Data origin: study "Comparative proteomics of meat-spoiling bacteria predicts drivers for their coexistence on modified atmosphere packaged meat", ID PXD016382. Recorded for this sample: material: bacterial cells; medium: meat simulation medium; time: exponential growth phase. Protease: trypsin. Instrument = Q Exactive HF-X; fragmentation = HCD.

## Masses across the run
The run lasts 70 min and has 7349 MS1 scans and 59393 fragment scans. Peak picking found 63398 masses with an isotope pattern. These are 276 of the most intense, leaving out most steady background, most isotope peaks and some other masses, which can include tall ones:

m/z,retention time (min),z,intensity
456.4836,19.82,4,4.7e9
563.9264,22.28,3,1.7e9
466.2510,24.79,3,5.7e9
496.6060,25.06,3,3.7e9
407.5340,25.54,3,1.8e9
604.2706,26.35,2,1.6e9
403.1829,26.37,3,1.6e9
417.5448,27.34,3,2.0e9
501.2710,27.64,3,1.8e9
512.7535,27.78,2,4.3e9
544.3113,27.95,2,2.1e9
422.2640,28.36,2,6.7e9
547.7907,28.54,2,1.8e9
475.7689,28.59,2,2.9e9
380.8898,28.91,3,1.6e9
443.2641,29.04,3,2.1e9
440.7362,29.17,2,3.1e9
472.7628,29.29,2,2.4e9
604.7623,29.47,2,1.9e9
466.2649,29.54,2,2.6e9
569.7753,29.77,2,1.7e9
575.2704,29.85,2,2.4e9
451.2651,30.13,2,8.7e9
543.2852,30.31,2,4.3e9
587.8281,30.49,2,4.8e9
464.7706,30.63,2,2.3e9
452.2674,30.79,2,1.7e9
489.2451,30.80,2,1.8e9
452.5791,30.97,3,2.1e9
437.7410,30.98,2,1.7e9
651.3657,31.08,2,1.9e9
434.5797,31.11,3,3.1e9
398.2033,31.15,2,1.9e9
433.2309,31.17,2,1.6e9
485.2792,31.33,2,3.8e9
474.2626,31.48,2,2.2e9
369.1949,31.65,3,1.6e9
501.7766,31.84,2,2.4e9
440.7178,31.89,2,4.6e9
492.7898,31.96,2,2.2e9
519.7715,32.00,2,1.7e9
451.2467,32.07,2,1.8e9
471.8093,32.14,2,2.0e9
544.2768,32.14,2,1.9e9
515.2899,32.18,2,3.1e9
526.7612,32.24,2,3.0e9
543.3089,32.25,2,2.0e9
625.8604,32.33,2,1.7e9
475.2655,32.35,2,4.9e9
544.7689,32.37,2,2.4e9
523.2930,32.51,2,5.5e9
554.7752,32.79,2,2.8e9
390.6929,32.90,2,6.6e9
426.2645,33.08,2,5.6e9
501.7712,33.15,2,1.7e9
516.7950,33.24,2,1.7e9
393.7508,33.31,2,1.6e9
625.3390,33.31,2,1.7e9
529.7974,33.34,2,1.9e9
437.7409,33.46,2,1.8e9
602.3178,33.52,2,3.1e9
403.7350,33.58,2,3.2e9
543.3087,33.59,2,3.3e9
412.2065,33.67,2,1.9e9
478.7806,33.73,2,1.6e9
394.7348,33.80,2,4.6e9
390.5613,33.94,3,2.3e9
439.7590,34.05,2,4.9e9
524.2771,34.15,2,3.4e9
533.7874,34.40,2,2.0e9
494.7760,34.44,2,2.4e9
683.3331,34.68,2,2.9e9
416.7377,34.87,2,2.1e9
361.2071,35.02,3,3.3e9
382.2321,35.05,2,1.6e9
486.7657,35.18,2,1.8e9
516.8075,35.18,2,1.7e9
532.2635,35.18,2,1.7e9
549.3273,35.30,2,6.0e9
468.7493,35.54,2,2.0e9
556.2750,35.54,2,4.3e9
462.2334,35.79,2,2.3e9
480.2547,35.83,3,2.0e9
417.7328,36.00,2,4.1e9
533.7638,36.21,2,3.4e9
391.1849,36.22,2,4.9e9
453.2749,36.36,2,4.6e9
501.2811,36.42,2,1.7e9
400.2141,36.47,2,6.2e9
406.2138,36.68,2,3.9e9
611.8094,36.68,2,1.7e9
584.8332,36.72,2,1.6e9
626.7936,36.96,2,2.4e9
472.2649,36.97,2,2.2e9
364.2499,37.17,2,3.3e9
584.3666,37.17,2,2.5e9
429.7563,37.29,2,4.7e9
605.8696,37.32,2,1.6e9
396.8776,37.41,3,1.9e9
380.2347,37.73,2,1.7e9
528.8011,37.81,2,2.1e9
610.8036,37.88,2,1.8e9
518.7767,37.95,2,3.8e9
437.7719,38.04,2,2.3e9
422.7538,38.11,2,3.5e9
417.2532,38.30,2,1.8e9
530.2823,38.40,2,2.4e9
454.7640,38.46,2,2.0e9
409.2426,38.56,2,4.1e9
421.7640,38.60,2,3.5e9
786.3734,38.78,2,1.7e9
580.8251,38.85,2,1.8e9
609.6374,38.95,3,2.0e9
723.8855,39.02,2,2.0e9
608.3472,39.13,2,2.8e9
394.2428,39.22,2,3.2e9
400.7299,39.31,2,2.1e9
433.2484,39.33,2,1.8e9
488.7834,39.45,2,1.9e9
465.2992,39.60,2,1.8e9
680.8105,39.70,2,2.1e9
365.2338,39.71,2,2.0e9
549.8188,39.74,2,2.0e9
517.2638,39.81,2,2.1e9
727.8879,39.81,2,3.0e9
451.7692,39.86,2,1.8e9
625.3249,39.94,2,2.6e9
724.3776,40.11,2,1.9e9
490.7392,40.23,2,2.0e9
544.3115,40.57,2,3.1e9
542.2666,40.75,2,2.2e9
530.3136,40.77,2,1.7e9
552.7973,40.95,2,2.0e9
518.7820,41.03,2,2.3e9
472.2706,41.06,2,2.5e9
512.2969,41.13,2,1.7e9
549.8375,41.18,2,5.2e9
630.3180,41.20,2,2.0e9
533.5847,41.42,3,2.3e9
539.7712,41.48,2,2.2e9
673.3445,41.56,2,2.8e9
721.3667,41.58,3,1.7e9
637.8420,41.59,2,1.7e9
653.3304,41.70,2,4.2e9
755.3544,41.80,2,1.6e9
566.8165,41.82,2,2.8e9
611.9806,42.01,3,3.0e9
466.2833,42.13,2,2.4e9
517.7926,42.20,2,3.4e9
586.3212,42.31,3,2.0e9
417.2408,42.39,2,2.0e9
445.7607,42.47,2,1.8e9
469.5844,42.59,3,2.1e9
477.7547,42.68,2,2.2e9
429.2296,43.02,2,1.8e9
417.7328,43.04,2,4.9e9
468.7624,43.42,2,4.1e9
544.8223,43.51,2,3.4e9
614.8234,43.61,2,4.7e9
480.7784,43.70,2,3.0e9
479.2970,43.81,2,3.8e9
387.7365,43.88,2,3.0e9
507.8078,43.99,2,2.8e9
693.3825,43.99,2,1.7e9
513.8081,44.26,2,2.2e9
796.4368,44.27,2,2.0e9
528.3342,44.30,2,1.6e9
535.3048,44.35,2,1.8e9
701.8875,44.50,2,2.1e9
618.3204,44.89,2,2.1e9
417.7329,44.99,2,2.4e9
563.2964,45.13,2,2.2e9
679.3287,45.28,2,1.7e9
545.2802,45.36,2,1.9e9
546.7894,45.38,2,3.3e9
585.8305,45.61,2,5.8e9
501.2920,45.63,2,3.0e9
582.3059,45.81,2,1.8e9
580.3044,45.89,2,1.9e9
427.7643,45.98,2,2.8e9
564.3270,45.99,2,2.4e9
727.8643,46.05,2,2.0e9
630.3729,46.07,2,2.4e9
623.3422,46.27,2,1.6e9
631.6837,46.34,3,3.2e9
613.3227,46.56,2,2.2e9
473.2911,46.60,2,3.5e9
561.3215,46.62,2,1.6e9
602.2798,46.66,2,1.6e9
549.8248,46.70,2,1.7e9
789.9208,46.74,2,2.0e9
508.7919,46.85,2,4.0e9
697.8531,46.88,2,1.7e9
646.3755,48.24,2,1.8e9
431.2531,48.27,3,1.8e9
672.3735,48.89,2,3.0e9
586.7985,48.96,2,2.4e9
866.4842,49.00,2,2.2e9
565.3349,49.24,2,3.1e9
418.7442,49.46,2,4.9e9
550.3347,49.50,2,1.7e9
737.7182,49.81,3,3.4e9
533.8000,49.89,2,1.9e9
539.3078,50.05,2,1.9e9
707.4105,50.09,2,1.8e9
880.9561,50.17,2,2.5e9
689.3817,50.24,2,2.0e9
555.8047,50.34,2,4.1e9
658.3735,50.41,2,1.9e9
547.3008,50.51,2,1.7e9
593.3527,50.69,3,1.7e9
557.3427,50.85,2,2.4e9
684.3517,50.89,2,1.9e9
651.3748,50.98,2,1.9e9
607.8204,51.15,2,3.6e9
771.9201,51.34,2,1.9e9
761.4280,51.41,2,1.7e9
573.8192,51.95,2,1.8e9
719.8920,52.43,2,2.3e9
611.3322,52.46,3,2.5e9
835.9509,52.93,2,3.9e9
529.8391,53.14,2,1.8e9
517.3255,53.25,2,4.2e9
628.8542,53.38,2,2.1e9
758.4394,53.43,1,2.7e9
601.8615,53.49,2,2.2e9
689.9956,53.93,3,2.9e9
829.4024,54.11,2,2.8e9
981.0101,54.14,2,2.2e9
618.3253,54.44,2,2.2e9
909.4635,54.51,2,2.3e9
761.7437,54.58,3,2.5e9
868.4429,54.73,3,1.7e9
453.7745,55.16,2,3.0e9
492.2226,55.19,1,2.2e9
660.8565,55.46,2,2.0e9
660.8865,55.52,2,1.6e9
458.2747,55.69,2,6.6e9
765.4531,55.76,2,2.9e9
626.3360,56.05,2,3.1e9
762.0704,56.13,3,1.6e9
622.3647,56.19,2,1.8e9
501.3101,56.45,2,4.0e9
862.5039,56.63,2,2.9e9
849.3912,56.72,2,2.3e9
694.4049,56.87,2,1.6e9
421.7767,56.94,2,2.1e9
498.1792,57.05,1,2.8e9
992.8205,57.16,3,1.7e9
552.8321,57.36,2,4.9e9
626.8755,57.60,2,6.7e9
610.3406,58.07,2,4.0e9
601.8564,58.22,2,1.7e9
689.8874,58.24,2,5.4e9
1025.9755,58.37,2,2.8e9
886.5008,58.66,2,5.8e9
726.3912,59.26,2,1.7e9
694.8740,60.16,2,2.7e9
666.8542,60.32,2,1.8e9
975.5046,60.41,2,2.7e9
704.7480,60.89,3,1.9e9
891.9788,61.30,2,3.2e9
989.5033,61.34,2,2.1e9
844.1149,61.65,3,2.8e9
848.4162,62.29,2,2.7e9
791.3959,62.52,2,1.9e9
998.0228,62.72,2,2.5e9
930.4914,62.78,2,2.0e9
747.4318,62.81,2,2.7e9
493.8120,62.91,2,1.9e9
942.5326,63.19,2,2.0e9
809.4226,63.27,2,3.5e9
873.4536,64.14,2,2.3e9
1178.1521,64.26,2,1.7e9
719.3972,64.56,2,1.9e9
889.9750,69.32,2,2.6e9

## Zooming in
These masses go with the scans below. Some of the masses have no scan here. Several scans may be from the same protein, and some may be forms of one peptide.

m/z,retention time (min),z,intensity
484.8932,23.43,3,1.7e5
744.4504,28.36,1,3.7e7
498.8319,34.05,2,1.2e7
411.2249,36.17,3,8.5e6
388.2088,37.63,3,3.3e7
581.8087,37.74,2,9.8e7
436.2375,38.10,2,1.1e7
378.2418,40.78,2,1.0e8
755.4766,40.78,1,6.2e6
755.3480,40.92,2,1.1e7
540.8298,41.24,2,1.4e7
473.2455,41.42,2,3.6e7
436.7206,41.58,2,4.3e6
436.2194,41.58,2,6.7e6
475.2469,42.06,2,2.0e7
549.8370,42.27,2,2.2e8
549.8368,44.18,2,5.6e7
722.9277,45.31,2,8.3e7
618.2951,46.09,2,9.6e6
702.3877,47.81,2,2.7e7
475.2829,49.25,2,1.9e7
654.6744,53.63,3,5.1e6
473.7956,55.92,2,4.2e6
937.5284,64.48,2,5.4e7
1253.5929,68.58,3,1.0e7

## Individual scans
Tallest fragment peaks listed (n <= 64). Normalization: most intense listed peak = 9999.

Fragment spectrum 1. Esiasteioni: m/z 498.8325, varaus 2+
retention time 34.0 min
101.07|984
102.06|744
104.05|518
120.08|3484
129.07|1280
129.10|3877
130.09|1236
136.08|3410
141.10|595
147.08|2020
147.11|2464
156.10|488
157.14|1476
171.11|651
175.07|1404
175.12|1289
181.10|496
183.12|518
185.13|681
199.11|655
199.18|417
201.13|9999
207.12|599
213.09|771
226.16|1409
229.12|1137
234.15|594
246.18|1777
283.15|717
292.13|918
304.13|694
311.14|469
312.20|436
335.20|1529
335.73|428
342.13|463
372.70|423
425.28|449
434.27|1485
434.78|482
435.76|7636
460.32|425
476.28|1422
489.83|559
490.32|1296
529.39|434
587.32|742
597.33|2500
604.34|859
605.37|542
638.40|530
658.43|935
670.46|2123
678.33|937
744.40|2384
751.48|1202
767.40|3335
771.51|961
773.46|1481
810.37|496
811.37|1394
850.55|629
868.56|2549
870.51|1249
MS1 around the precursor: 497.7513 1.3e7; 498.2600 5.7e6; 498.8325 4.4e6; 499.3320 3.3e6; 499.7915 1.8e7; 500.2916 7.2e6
Peptide call: KPTPITIVK, high
Source protein: Holliday junction resolvase RecU (recU, A0A9Q3XTI2)
What each peak is: y(1)-18 (129.10); y(8) (868.56); y(1) (147.11); y(6) (670.46); y(2) (246.18); b(2) (226.16); parent-17^2 (490.32); y(1)-17 (130.09); b(7) (751.48); y(7) (771.51); b(8) (850.55); parent-18^2 (489.83); b(6) (638.40); y(8)^2 (434.78); y(6)^2 (335.73); y(4) (460.32)
Probable co-eluting peptide: GAPDELLKR [z=2] - b(2) (129.07); y(1) (175.12); y(4) (529.39); y(5) (658.43); y(6) (773.46); y(7) (870.51)

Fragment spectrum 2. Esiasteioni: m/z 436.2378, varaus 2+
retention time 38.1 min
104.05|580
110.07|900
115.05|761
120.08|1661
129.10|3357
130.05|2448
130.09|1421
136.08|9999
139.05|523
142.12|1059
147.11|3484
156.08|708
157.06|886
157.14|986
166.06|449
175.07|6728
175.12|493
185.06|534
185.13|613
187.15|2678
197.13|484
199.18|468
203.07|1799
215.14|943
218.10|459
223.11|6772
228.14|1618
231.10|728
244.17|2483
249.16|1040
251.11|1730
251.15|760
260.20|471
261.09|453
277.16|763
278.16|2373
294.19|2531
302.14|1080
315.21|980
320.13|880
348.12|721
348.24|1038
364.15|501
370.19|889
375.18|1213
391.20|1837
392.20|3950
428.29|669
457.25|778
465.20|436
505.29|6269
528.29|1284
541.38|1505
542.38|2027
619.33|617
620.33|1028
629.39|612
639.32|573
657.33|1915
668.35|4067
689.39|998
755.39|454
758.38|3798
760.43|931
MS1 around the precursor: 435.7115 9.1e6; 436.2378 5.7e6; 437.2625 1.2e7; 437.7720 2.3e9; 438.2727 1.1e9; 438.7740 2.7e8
Peptide call: ITEAYFK, high
Source protein: Holliday junction resolvase RecU (recU, A0A9Q3XTI2)
What each peak is: Y immonium (136.08); y(6) (758.38); y(1) (147.11); y(1)-18 (129.10); a(2) (187.15); y(2) (294.19); y(5) (657.33); F immonium (120.08); y(1)-17 (130.09); y(4) (528.29); internal TEA (302.14); b(2) (215.14); y(3) (457.25); y(2)-17 (277.16); y(5)-18 (639.32); b(2)-18 (197.13); internal TEAY (465.20)
Probable co-eluting peptide: DSYLNMK [z=2] - b(2) (203.07); y(2) (278.16); y(3) (392.20); y(4) (505.29); y(5) (668.35); y(6) (755.39)

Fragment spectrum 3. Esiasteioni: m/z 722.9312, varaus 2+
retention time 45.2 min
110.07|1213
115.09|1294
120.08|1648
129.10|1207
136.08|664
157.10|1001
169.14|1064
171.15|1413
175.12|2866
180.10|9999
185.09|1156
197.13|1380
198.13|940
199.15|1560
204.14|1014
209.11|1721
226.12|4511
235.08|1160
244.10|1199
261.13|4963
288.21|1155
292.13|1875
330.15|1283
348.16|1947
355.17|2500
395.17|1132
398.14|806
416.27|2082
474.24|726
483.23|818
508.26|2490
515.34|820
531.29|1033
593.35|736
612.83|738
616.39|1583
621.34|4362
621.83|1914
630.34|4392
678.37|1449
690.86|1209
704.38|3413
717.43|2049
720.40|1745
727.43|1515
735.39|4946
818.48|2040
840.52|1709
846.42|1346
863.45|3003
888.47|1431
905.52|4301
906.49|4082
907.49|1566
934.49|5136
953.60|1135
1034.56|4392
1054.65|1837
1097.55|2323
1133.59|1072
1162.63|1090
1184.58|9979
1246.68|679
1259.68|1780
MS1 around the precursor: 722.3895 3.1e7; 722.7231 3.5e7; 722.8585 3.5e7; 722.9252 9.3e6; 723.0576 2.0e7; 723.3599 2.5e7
Peptide call: SGFVTIIGRPNVGK, fairly high
Source protein: GTPase Era (era, A0A9Q3XTJ7)
What each peak is: b(3) (292.13); y(10) (1054.65); y(8) (840.52); F immonium (120.08); y(7) (727.43); y(1)-18 (129.10); y(9) (953.60); y(2) (204.14); b(5)-18 (474.24)

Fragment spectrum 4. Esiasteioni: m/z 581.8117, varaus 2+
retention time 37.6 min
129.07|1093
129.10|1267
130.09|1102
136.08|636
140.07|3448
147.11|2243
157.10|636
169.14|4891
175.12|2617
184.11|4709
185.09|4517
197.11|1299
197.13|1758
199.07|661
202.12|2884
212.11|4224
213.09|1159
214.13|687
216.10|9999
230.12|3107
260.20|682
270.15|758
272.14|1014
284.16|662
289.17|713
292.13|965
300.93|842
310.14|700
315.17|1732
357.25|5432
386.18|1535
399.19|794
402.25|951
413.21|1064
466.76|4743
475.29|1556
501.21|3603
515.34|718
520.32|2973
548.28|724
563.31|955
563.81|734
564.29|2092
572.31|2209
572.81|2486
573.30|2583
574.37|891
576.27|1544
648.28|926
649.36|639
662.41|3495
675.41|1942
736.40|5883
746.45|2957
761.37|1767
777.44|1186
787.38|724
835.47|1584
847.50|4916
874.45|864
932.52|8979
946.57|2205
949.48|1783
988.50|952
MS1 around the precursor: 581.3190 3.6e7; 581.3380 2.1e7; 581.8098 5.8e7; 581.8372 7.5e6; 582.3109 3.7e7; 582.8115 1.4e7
Peptide call: GRGDDFIINR, high
Source protein: GTPase Era (era, A0A9Q3XTJ7)
What each peak is: b(5) (501.21); y(5) (662.41); y(1) (175.12); parent-17^2 (573.30); y(8) (949.48); b(7) (761.37); b(4) (386.18); b(2)-17 (197.11); y(6) (777.44); y(2)-17 (272.14); b(9) (988.50); y(3) (402.25); b(6) (648.28); b(8) (874.45); y(4) (515.34); y(2) (289.17); b(2) (214.13)
Probable co-eluting peptide: TNVTATVSQIK [z=2] - y(1) (147.11); b(2) (216.10); y(2) (260.20); b(3) (315.17); y(4) (475.29); y(6) (675.41); y(7) (746.45); y(8) (847.50); y(9) (946.57)

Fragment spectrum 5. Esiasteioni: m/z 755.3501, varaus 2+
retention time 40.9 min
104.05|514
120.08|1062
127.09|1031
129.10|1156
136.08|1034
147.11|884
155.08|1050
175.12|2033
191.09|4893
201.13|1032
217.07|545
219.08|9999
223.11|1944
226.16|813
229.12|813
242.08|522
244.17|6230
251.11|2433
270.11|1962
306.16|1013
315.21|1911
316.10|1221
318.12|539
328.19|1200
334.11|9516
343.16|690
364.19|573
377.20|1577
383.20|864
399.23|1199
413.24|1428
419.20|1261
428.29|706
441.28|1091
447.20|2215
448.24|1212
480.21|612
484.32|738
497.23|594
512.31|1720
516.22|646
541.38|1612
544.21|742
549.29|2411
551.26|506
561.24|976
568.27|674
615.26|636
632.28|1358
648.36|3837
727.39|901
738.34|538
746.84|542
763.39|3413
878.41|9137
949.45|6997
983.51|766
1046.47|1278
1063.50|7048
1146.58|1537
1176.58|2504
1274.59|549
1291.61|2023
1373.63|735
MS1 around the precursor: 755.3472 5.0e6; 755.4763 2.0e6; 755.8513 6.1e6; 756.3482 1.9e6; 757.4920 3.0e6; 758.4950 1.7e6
Peptide call: M(ox)ADLNANDVTAAMR as its M+1 isotope, fairly high
Source protein: Large ribosomal subunit protein uL11 (rplK, A0A9Q3XTG7)
What each peak is: b(2) (219.08); b(3) (334.11); a(2) (191.09); y(6) (648.36); y(7) (763.39); y(5) (549.29); b(4) (447.20); y(1) (175.12); b(3)-64 (270.11); y(3) (377.20); b(6) (632.28); a(4) (419.20); b(3)-18 (316.10); b(2)-64 (155.08); y(2) (306.16); b(5) (561.24); b(4)-64 (383.20); b(5)-17 (544.21); internal DLN (343.16); b(6)-17 (615.26); M immonium (104.05)

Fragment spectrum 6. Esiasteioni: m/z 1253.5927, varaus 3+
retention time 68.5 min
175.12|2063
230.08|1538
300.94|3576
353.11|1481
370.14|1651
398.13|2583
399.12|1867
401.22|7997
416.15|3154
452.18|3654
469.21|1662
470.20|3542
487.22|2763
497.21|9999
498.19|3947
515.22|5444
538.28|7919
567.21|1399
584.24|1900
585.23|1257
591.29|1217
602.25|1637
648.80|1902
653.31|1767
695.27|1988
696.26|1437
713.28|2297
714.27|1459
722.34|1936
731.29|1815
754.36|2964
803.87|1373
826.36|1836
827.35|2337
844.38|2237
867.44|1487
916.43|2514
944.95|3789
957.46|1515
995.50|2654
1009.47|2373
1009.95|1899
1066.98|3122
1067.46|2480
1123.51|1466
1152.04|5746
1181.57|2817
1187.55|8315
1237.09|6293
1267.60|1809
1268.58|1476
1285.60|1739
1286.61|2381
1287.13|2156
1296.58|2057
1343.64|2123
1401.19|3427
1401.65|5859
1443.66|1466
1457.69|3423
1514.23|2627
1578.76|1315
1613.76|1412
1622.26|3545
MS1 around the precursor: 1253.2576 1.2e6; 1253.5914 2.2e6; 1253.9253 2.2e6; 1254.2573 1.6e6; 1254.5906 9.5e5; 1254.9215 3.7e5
Peptide call: EGDNVSELLDNVVAGLDEGPQYFDADQLTDHPER as its M+1 isotope, high
Source protein: GTPase Era (era, A0A9Q3XTJ7)
What each peak is: b(5)-18 (497.21); y(21)^2 (1187.55); y(3) (401.22); y(4) (538.28); y(22)^2 (1237.09); y(20)^2 (1152.04); b(5) (515.22); b(5)-17 (498.19); y(16)^2 (944.95); y(29)^2 (1622.26); y(26)^2 (1457.69); b(4) (416.15); y(18)^2 (1066.98); y(6) (754.36); y(10) (1181.57); a(5) (487.22); y(8) (995.50); y(27)^2 (1514.23); b(4)-18 (398.13); y(15)^2 (916.43); y(23)^2 (1286.61); y(17)^2 (1009.47); b(8)-17 (827.35); b(7)-18 (713.28); b(8) (844.38); y(24)^2 (1343.64); y(1) (175.12); y(11) (1296.58); y(12)^2 (722.34); y(11)^2 (648.80); b(6)-18 (584.24); b(4)-17 (399.12); b(8)-18 (826.36); b(7) (731.29); b(12)-18 (1267.60); y(5) (653.31); b(12) (1285.60); b(6) (602.25); internal DN (230.08); b(9) (957.46); y(7) (867.44); b(12)-17 (1268.58); y(19)^2 (1123.51); y(12) (1443.66); b(7)-17 (714.27); y(29)-17^2 (1613.76); y(13)^2 (803.87); y(28)^2 (1578.76); b(6)-17 (585.23); y(10)^2 (591.29)

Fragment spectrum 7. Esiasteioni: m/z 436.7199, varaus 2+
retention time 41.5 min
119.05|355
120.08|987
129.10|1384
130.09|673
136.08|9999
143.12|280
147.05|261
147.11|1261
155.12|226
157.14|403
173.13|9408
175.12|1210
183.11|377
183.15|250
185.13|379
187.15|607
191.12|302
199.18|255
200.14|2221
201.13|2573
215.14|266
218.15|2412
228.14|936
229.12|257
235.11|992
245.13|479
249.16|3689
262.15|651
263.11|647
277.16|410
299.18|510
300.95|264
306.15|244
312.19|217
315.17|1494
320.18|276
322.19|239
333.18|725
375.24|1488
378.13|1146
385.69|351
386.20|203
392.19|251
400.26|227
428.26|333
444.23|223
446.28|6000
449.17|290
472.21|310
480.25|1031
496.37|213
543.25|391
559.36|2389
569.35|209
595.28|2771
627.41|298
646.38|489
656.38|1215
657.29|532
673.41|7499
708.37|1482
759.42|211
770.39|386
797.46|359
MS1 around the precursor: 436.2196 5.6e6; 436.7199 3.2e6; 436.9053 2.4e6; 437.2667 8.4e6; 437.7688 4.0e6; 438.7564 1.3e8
Peptide call: YIDFDAK as its M+1 isotope, low or YLDFDAK as its M+1 isotope, low
Mass alone cannot separate the I and L versions.
Source protein: Holliday junction resolvase RecU (recU, A0A9Q3XTI2)
What each peak is under the best match: Y immonium (136.08); a(2) (249.16); y(5) (595.28); y(2)-17 (201.13); y(2) (218.15); y(2)-18 (200.14); y(3)-18 (315.17); y(6) (708.37); y(1)-18 (129.10); y(1) (147.11); internal DFD (378.13); y(4) (480.25); F immonium (120.08); y(3) (333.18); y(1)-17 (130.09); b(2) (277.16); internal DFDA (449.17); b(3) (392.19)

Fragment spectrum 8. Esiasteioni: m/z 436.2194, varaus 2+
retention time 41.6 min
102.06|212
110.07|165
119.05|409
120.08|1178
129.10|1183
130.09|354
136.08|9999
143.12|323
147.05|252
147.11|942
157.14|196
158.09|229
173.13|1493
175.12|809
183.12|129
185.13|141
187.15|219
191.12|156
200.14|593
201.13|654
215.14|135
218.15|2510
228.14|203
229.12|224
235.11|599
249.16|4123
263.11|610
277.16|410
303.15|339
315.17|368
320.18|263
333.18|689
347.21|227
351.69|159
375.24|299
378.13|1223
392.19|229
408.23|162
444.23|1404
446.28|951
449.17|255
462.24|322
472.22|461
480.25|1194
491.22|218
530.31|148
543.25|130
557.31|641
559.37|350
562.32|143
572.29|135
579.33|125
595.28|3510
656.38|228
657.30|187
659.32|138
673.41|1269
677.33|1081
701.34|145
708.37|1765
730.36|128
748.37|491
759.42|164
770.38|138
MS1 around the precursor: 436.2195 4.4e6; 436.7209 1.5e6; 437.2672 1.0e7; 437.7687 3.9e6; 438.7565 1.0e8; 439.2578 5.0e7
Peptide call: YIDFDAK, low or YLDFDAK, low
Mass alone cannot separate the I and L versions.
Source protein: Holliday junction resolvase RecU (recU, A0A9Q3XTI2)
What each peak is under the best match: Y immonium (136.08); a(2) (249.16); y(5) (595.28); y(2) (218.15); y(6) (708.37); internal DFD (378.13); y(4) (480.25); y(1)-18 (129.10); F immonium (120.08); y(1) (147.11); y(3) (333.18); y(2)-17 (201.13); internal DF (263.11); internal DF-28 (235.11); y(2)-18 (200.14); b(2) (277.16); y(3)-18 (315.17); y(1)-17 (130.09); y(4)-18 (462.24); internal DFDA (449.17); b(3) (392.19); internal ID (229.12); internal IDFD (491.22)

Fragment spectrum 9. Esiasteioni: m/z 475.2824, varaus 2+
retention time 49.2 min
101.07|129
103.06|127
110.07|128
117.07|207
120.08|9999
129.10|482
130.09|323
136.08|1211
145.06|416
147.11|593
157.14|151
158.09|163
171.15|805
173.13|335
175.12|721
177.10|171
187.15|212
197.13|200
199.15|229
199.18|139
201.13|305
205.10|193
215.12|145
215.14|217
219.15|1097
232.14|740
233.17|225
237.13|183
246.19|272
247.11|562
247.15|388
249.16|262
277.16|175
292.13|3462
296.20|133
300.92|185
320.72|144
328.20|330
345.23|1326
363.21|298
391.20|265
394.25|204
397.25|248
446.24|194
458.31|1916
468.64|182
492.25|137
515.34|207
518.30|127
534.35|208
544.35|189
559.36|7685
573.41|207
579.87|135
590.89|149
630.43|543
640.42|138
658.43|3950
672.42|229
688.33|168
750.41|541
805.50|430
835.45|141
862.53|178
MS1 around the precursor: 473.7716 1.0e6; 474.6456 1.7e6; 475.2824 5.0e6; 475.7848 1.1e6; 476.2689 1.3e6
Compared with scan 3, this peptide measures about 495.30 Da lighter. Shared peaks include scan 3's b(3). Moved by the same mass: scan 3's y(7) to 232.14 (y(2) here), y(9) to 458.31 (y(4) here), y(10) to 559.36 (y(5) here).
Peptide call: SGFVTIIGR, high
Source protein: GTPase Era (era, A0A9Q3XTJ7)
What each peak is: F immonium (120.08); y(5) (559.36); y(6) (658.43); b(3) (292.13); y(4) (458.31); y(3) (345.23); internal FV-28 (219.15); y(2) (232.14); y(1) (175.12); y(7) (805.50); b(2) (145.06); internal FV (247.15); internal VT-28 (173.13); y(3)-17 (328.20); internal VT (201.13); a(4) (363.21); b(4) (391.20); internal TI (215.14); internal TI-28 (187.15); a(2) (117.07); y(7)-18^2 (394.25); internal TI-18 (197.13); internal GF (205.10); y(8) (862.53); internal GF-28 (177.10); y(1)-17 (158.09); y(2)-17 (215.12); y(6)-18^2 (320.72); y(6)-18 (640.42); b(5) (492.25)

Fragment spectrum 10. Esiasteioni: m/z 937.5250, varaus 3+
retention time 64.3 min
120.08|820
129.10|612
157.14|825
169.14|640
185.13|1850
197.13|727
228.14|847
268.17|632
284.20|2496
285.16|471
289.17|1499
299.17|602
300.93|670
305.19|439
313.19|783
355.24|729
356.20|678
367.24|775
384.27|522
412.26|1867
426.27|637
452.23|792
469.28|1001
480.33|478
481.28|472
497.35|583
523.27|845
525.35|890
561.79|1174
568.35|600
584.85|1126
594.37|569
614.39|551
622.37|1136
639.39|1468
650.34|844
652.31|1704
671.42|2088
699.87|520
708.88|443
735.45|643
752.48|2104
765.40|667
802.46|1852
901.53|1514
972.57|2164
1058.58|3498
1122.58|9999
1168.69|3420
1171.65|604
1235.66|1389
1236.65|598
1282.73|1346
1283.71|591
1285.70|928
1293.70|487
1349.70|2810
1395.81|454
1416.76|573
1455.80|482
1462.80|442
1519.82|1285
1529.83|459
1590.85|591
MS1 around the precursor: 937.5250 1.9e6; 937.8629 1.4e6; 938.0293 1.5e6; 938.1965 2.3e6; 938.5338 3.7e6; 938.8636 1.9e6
Peptide call: none found

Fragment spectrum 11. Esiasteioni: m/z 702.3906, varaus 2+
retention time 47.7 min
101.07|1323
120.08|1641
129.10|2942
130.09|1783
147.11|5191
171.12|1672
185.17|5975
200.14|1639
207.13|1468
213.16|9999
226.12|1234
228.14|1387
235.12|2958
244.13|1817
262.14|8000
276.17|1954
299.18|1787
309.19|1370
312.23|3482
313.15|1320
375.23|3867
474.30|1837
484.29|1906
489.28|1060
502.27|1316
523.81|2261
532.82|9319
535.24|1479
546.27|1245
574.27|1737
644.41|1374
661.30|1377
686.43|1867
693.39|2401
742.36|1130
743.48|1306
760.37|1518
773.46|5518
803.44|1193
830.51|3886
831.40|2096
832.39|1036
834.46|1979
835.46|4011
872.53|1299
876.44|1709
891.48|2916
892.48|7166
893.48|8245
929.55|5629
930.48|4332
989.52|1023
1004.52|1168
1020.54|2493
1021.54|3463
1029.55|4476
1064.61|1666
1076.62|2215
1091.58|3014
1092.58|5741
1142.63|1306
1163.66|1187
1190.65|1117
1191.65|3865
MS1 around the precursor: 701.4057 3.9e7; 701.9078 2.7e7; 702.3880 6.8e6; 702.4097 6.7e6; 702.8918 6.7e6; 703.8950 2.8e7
Peptide call: (pyro)-QEVPHSVAVVIDK, high
Source protein: GTPase Era (era, A0A9Q3XTJ7)
What each peak is: y(10)^2 (532.82); y(2) (262.14); y(1) (147.11); b(10) (1029.55); b(9) (930.48); y(8) (830.51); y(3) (375.23); internal VVI (312.23); y(1)-18 (129.10); parent-18^2 (693.39); y(10)-18^2 (523.81); b(8) (831.40); y(9)^2 (484.29); y(4) (474.30); y(2)-18 (244.13); y(1)-17 (130.09); b(5) (574.27); y(10) (1064.61); b(7) (760.37); b(6) (661.30); y(6) (644.41); Q immonium (101.07); y(7) (743.48); b(11) (1142.63); a(5) (546.27); b(7)-18 (742.36)

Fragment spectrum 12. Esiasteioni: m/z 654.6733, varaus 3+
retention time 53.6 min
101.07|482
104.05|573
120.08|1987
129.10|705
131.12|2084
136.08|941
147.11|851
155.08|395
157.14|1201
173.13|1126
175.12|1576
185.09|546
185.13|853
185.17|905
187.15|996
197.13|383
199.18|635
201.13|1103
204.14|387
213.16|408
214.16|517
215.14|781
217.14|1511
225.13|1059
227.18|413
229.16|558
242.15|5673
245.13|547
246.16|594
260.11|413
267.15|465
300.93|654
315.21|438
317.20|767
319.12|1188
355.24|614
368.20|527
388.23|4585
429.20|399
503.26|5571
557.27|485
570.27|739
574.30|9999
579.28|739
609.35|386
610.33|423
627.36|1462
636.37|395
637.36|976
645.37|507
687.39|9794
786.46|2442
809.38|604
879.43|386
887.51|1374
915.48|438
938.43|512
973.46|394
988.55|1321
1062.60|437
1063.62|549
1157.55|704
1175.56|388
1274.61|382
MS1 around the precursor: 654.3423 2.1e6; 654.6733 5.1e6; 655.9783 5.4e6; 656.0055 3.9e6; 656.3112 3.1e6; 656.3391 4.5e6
Peptide call: no reliable match

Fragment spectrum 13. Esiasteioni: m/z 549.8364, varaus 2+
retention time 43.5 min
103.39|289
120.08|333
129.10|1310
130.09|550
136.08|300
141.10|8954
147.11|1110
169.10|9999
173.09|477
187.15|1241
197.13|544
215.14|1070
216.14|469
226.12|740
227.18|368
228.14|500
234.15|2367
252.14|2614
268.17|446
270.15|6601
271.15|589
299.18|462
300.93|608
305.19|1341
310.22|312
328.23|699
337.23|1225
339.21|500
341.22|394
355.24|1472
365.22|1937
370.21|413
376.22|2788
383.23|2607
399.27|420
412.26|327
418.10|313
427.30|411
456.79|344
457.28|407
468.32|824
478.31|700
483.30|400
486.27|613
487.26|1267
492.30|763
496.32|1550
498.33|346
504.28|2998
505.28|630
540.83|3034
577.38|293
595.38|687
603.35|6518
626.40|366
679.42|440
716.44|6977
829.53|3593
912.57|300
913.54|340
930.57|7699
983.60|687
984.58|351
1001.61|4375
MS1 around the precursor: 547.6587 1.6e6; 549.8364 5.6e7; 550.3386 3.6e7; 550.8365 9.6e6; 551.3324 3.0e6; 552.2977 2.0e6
Peptide call: PATLLVQAASK, fairly high
Source protein: Phosphocarrier protein HPr (C122C_1482, A0A9Q3SU23)
What each peak is: b(2) (169.10); a(2) (141.10); y(9) (930.57); y(7) (716.44); b(3) (270.15); y(6) (603.35); y(10) (1001.61); y(8) (829.53); parent-18^2 (540.83); y(5) (504.28); y(4) (376.22); b(3)-18 (252.14); b(4) (383.23); y(2) (234.15); b(4)-18 (365.22); b(5) (496.32); a(4) (355.24); y(3) (305.19); y(1)-18 (129.10); y(5)-17 (487.26); internal TL-28 (187.15); y(1) (147.11); internal TL (215.14); a(5) (468.32); y(10)-18^2 (492.30); b(5)-18 (478.31); internal TLL (328.23); b(6) (595.38); y(10)-18 (983.60); y(5)-18 (486.27); y(1)-17 (130.09); internal TL-18 (197.13); internal VQ (228.14); internal AT (173.09); y(2)-18 (216.14); internal VQA (299.18); internal ATLL (399.27); internal VQAA (370.21); internal TLLV (427.30); internal LVQ (341.22); internal LL (227.18); y(10)-17 (984.58); y(9)-18^2 (456.79); y(9)-17 (913.54); internal LVQA (412.26); internal TLL-18 (310.22); b(6)-18 (577.38)

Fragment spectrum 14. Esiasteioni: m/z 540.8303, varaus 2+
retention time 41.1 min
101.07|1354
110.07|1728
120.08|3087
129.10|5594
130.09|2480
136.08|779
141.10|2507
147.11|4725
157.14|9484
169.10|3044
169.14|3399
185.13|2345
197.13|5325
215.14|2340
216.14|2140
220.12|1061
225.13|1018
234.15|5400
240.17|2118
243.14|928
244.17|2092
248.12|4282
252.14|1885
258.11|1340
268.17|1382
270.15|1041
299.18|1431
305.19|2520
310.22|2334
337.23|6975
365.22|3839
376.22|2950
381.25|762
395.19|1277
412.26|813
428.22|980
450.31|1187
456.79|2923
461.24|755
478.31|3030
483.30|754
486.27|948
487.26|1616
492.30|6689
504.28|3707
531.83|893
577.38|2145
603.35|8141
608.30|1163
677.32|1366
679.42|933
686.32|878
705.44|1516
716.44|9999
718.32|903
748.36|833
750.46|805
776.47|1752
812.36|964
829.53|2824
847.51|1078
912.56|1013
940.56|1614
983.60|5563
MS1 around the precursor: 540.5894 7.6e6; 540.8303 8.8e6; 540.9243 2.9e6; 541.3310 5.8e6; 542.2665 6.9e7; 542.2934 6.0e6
Peptide call: LLQQPT(-h2o)IASK, very low
Source protein: Phosphoribosylformylglycinamidine synthase subunit PurL (purL, A0AAW8R753, Carnobacterium divergens), if the peptide is right
What each peak is: b(3)-18 (337.23); y(1)-18 (129.10); y(2) (234.15); y(1) (147.11); y(3) (305.19); y(1)-17 (130.09); y(2)-18 (216.14); b(7) (776.47); Q immonium (101.07); b(8) (847.51); parent-18^2 (531.83); b(4) (483.30)

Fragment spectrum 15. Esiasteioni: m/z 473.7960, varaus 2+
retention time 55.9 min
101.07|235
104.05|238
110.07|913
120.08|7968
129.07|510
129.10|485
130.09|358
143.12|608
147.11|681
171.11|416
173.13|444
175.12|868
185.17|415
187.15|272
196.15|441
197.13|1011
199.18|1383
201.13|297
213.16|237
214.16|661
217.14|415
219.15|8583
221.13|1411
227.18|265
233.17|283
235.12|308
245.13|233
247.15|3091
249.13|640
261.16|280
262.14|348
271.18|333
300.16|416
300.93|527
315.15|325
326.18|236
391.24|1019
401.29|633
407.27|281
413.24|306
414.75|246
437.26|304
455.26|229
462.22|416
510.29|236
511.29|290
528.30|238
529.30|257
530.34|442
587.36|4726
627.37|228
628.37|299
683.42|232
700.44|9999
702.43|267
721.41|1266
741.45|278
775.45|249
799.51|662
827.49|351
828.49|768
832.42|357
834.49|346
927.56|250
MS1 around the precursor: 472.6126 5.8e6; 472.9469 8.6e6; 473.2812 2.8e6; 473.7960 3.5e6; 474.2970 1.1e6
Peptide call: FVIGELIR, high
Source protein: GTPase Era (era, A0A9Q3XTJ7)
What each peak is: y(6) (700.44); a(2) (219.15); F immonium (120.08); y(5) (587.36); b(2) (247.15); internal LI-28 (199.18); y(1) (175.12); y(7) (799.51); y(3) (401.29); internal IG-28 (143.12); y(4) (530.34); internal IGE (300.16); internal IG (171.11); internal VI-28 (185.17); y(2)-17 (271.18); internal IGEL (413.24); internal LI (227.18); internal VI (213.16); y(6)-17 (683.42)
Probable co-eluting peptide: QITFVSLVHPFK [z=3] - y(1) (147.11); y(3) (391.24); y(4) (528.30); y(5) (627.37); y(7) (827.49)

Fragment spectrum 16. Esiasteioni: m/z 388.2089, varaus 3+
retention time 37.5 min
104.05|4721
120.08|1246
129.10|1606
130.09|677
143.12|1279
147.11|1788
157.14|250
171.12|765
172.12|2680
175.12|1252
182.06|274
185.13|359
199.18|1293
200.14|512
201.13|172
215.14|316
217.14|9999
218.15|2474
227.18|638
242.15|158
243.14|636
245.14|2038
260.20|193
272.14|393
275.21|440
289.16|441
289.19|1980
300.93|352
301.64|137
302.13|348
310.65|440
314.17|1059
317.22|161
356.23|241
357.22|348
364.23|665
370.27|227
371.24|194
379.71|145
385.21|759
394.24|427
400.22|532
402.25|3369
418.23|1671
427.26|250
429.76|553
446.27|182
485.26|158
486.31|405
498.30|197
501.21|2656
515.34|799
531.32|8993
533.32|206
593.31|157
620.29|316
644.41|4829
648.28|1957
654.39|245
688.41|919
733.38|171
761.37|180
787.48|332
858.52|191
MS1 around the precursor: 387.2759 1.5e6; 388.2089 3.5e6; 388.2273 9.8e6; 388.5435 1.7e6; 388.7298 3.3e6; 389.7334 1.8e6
The same neutral mass as scan 4, at another charge and at about the same time. The peaks in common include that scan's b(5), b(6), b(7), y(1), y(2), y(3) and y(4).
Peptide call: GRGDDFIINR, high
Source protein: GTPase Era (era, A0A9Q3XTJ7)
What each peak is: y(3) (402.25); b(5) (501.21); b(6) (648.28); y(1) (175.12); F immonium (120.08); y(4) (515.34); y(2) (289.16); y(2)-17 (272.14); a(6) (620.29); b(7) (761.37)

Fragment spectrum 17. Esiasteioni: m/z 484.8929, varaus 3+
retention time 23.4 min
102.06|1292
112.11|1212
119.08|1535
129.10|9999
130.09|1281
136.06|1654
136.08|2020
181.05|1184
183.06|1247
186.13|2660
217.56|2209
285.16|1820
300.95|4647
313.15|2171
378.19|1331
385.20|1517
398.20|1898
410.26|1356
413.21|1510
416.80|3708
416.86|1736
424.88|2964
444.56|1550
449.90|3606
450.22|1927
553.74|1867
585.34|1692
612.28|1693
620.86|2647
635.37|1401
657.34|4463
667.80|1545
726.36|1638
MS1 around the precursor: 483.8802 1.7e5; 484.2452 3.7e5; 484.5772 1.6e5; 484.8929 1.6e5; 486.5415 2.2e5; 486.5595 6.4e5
Peptide call: unidentified

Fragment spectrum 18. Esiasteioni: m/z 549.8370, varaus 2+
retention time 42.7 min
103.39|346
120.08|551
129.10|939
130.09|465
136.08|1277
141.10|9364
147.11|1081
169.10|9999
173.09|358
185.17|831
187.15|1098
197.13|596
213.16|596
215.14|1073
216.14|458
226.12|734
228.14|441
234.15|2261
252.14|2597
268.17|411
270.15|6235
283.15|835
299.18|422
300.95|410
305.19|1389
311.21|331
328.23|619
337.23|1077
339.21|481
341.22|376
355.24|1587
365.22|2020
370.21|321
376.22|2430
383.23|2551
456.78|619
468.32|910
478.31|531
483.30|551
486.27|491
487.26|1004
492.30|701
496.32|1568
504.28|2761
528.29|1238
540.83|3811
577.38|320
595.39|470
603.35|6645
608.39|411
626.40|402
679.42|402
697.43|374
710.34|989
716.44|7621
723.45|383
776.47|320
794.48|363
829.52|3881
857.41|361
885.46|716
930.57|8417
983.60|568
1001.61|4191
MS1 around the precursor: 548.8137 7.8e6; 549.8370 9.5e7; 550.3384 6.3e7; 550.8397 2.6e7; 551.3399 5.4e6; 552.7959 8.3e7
The same precursor as scan 13. Shared peaks include scan 13's y(3), y(4), y(5), y(6), y(7), y(8), y(9) and y(10).
Peptide call: PATLLVQAASK, fairly high
Source protein: Phosphocarrier protein HPr (C122C_1482, A0A9Q3SU23)
What each peak is: b(2) (169.10); a(2) (141.10); y(9) (930.57); y(7) (716.44); y(6) (603.35); b(3) (270.15); y(10) (1001.61); y(8) (829.52); parent-18^2 (540.83); y(5) (504.28); b(3)-18 (252.14); b(4) (383.23); y(4) (376.22); y(2) (234.15); b(4)-18 (365.22); a(4) (355.24); b(5) (496.32); y(3) (305.19); internal TL-28 (187.15); y(1) (147.11); internal TL (215.14); y(5)-17 (487.26); y(1)-18 (129.10); a(5) (468.32); internal LV-28 (185.17); y(10)-18^2 (492.30); internal TLL (328.23); y(9)-18^2 (456.78); internal LV (213.16); internal TL-18 (197.13); y(10)-18 (983.60); b(5)-18 (478.31); y(5)-18 (486.27); b(6) (595.39); y(1)-17 (130.09); y(2)-18 (216.14); internal VQ (228.14); internal VQA (299.18); b(7) (723.45); internal LVQ (341.22); b(8) (794.48); internal AT (173.09); internal VQAA (370.21); b(6)-18 (577.38); b(8)-18 (776.47)

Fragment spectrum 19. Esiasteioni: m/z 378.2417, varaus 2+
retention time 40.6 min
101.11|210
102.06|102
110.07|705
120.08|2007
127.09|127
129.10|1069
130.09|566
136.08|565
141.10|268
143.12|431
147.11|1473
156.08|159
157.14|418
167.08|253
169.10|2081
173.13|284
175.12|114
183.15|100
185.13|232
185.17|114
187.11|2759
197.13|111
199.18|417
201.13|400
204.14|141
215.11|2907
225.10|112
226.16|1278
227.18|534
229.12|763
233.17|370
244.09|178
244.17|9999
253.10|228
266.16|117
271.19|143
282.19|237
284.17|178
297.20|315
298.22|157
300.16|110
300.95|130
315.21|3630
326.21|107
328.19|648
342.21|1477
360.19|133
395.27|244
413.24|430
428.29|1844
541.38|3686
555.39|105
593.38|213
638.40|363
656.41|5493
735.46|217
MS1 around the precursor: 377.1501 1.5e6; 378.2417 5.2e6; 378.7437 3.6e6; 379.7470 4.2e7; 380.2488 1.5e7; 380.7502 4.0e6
Peptide call: VDLLAPK, high
Source protein: GTPase Era (era, A0A9Q3XTJ7)
What each peak is: y(2) (244.17); y(6) (656.41); y(5) (541.38); y(3) (315.21); b(2) (215.11); a(2) (187.11); internal AP (169.10); y(4) (428.29); internal DLL (342.21); y(1) (147.11); y(2)-18 (226.16); y(1)-18 (129.10); internal DL (229.12); b(3) (328.19); y(1)-17 (130.09); internal LL (227.18); internal DLLA (413.24); internal LA-28 (157.14); internal LL-28 (199.18); internal DL-28 (201.13); y(6)-18 (638.40); y(3)-18 (297.20); internal AP-28 (141.10); internal LLAP (395.27); internal LAP (282.19); internal LA (185.13); K immonium (101.11); internal LLA (298.22); y(5)^2 (271.19)

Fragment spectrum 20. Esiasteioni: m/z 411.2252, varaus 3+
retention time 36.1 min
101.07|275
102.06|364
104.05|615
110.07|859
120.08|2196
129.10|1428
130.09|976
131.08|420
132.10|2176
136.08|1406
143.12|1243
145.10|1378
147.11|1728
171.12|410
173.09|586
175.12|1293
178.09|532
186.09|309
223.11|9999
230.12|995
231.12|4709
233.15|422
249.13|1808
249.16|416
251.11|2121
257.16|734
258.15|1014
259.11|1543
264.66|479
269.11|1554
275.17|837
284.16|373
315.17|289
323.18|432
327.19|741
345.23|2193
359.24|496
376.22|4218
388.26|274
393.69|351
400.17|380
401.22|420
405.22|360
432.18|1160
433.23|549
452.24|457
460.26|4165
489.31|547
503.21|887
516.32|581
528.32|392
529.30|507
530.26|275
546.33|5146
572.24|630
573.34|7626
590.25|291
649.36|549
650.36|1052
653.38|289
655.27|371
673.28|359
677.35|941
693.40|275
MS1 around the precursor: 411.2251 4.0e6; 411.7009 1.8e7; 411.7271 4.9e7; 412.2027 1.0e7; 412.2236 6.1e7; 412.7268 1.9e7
Peptide call: QSISYHEIVR, fairly high
Source protein: Holliday junction resolvase RecU (recU, A0A9Q3XTI2)
What each peak is: Y immonium (136.08); y(1) (175.12); H immonium (110.07); y(5)^2 (327.19); y(2)-17 (257.16); y(4) (516.32); y(7)^2 (452.24); E immonium (102.06); parent-18^3 (405.22); y(5) (653.38); a(1) (101.07)

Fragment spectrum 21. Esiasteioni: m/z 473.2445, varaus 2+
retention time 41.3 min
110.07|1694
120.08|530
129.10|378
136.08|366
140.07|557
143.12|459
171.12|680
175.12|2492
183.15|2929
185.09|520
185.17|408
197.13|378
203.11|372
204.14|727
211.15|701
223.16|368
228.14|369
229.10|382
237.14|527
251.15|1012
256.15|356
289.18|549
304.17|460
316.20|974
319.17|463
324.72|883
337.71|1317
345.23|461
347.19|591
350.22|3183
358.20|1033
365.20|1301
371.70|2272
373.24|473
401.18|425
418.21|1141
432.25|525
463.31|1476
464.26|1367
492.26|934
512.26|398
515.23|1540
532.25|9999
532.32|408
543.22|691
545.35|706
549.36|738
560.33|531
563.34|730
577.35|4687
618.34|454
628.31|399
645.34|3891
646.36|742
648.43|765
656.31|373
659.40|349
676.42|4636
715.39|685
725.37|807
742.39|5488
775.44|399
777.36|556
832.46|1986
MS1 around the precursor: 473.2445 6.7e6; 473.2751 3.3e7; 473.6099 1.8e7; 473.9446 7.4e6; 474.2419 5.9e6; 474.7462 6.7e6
Peptide call: unidentified

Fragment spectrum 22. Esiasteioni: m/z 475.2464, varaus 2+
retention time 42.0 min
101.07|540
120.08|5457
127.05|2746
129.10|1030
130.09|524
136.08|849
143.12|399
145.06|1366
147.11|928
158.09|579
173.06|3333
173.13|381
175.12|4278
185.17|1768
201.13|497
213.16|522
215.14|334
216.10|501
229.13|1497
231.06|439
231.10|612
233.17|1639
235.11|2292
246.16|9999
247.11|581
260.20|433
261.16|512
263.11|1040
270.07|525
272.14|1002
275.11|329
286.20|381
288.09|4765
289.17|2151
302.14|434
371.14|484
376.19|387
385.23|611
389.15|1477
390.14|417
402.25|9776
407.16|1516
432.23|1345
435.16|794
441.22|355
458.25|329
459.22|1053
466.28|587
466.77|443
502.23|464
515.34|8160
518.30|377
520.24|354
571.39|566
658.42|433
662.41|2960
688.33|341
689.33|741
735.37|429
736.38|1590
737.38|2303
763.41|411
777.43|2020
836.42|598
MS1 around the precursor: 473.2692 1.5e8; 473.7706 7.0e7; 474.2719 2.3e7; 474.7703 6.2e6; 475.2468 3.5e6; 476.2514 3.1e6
Against scan 16, this peptide measures about 213.13 Da lighter. Recurring here: scan 16's y(1), y(2), y(3) and y(4). Shifted by that mass: scan 16's b(5) to 288.09 (b(3) here), b(6) to 435.16 (b(4) here).
Peptide call: GDDFIINR, high
Source protein: GTPase Era (era, A0A9Q3XTJ7)
What each peak is: y(3) (402.25); y(4) (515.34); F immonium (120.08); b(3) (288.09); y(1) (175.12); b(2) (173.06); y(5) (662.41); internal DF-28 (235.11); y(2) (289.17); y(6) (777.43); internal FI-28 (233.17); a(4) (407.16); a(2) (145.06); internal DF (263.11); y(2)-17 (272.14); b(4) (435.16); y(3)-17 (385.23); y(1)-17 (158.09); b(3)-18 (270.07); internal FI (261.16); internal DD (231.06); internal DFI (376.19)

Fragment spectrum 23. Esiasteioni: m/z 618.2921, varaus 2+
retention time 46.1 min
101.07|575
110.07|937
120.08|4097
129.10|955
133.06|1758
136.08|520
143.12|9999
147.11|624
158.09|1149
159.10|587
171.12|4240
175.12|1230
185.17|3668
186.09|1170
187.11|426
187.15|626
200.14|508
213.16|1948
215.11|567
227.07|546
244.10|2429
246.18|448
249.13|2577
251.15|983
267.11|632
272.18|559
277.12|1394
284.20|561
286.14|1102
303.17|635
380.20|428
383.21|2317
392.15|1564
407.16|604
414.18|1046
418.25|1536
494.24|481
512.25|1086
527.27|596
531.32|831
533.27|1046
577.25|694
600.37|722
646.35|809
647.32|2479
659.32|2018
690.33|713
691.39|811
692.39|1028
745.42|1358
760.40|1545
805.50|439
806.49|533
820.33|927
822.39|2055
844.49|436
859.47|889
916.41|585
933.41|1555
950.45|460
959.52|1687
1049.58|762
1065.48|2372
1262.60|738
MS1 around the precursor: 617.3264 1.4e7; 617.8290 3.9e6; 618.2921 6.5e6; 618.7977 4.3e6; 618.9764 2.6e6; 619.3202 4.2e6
Peptide call: AVDQYFEHLN, fairly high
Source protein: Holliday junction resolvase RecU (recU, A0A9Q3XTI2)
What each peak is: a(2) (143.12); b(2) (171.12); F immonium (120.08); internal FE-28 (249.13); internal DQ (244.10); y(8) (1065.48); y(3) (383.21); y(6) (822.39); y(5) (659.32); y(1) (133.06); internal FE (277.12); b(3) (286.14); y(4) (512.25); internal FEH (414.18); internal HL (251.15); H immonium (110.07); internal YFEH (577.25); internal EH (267.11); internal DQY (407.16); internal FEHL (527.27); Q immonium (101.07); internal VD (215.11); Y immonium (136.08); y(4)-18 (494.24); y(7) (950.45); internal EHL (380.20); internal VD-28 (187.11)

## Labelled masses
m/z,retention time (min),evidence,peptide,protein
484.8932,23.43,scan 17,unknown,-
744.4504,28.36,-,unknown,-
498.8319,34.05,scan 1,KPTPITIVK,recU
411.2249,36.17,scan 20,QSISYHEIVR,recU
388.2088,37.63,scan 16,GRGDDFIINR,era
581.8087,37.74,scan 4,GRGDDFIINR,era
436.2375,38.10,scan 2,ITEAYFK,recU
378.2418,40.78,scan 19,VDLLAPK,era
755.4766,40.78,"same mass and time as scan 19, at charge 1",VDLLAPK,era
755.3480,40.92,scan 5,M(ox)ADLNANDVTAAMR as its M+1 isotope,rplK
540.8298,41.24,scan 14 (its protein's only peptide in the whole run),LLQQPT(-h2o)IASK (only a guess),"purL, if the peptide is right (rests on one peptide)"
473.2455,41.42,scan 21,unknown,-
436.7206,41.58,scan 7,YIDFDAK as its M+1 isotope (I or L uncertain),recU
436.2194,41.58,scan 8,YIDFDAK (I or L uncertain),recU
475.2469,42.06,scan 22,GDDFIINR,era
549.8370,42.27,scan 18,PATLLVQAASK,Phosphocarrier protein HPr (A0A9Q3SU23)
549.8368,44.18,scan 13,PATLLVQAASK,Phosphocarrier protein HPr (A0A9Q3SU23)
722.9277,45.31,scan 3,SGFVTIIGRPNVGK,era
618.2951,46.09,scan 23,AVDQYFEHLN,recU
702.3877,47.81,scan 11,(pyro)-QEVPHSVAVVIDK,era
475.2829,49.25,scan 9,SGFVTIIGR,era
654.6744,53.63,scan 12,unknown,-
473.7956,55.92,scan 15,FVIGELIR,era
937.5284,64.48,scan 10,unknown,-
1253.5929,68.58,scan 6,EGDNVSELLDNVVAGLDEGPQYFDADQLTDHPER as its M+1 isotope,era

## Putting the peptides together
- Scans 1, 2, 7, 8, 20 and 23: 5 peptides of Holliday junction resolvase RecU (recU, A0A9Q3XTI2). These scans cover residues 60-68, 79-85, 100-106, 168-177 and 195-204 of its 204 residues.
- Scans 3, 4, 6, 9, 11, 15, 16, 19 and 22: 8 peptides of GTPase Era (era, A0A9Q3XTJ7). These scans cover residues 8-21, 102-111, 127-133, 159-200 and 209-221 of its 303 residues.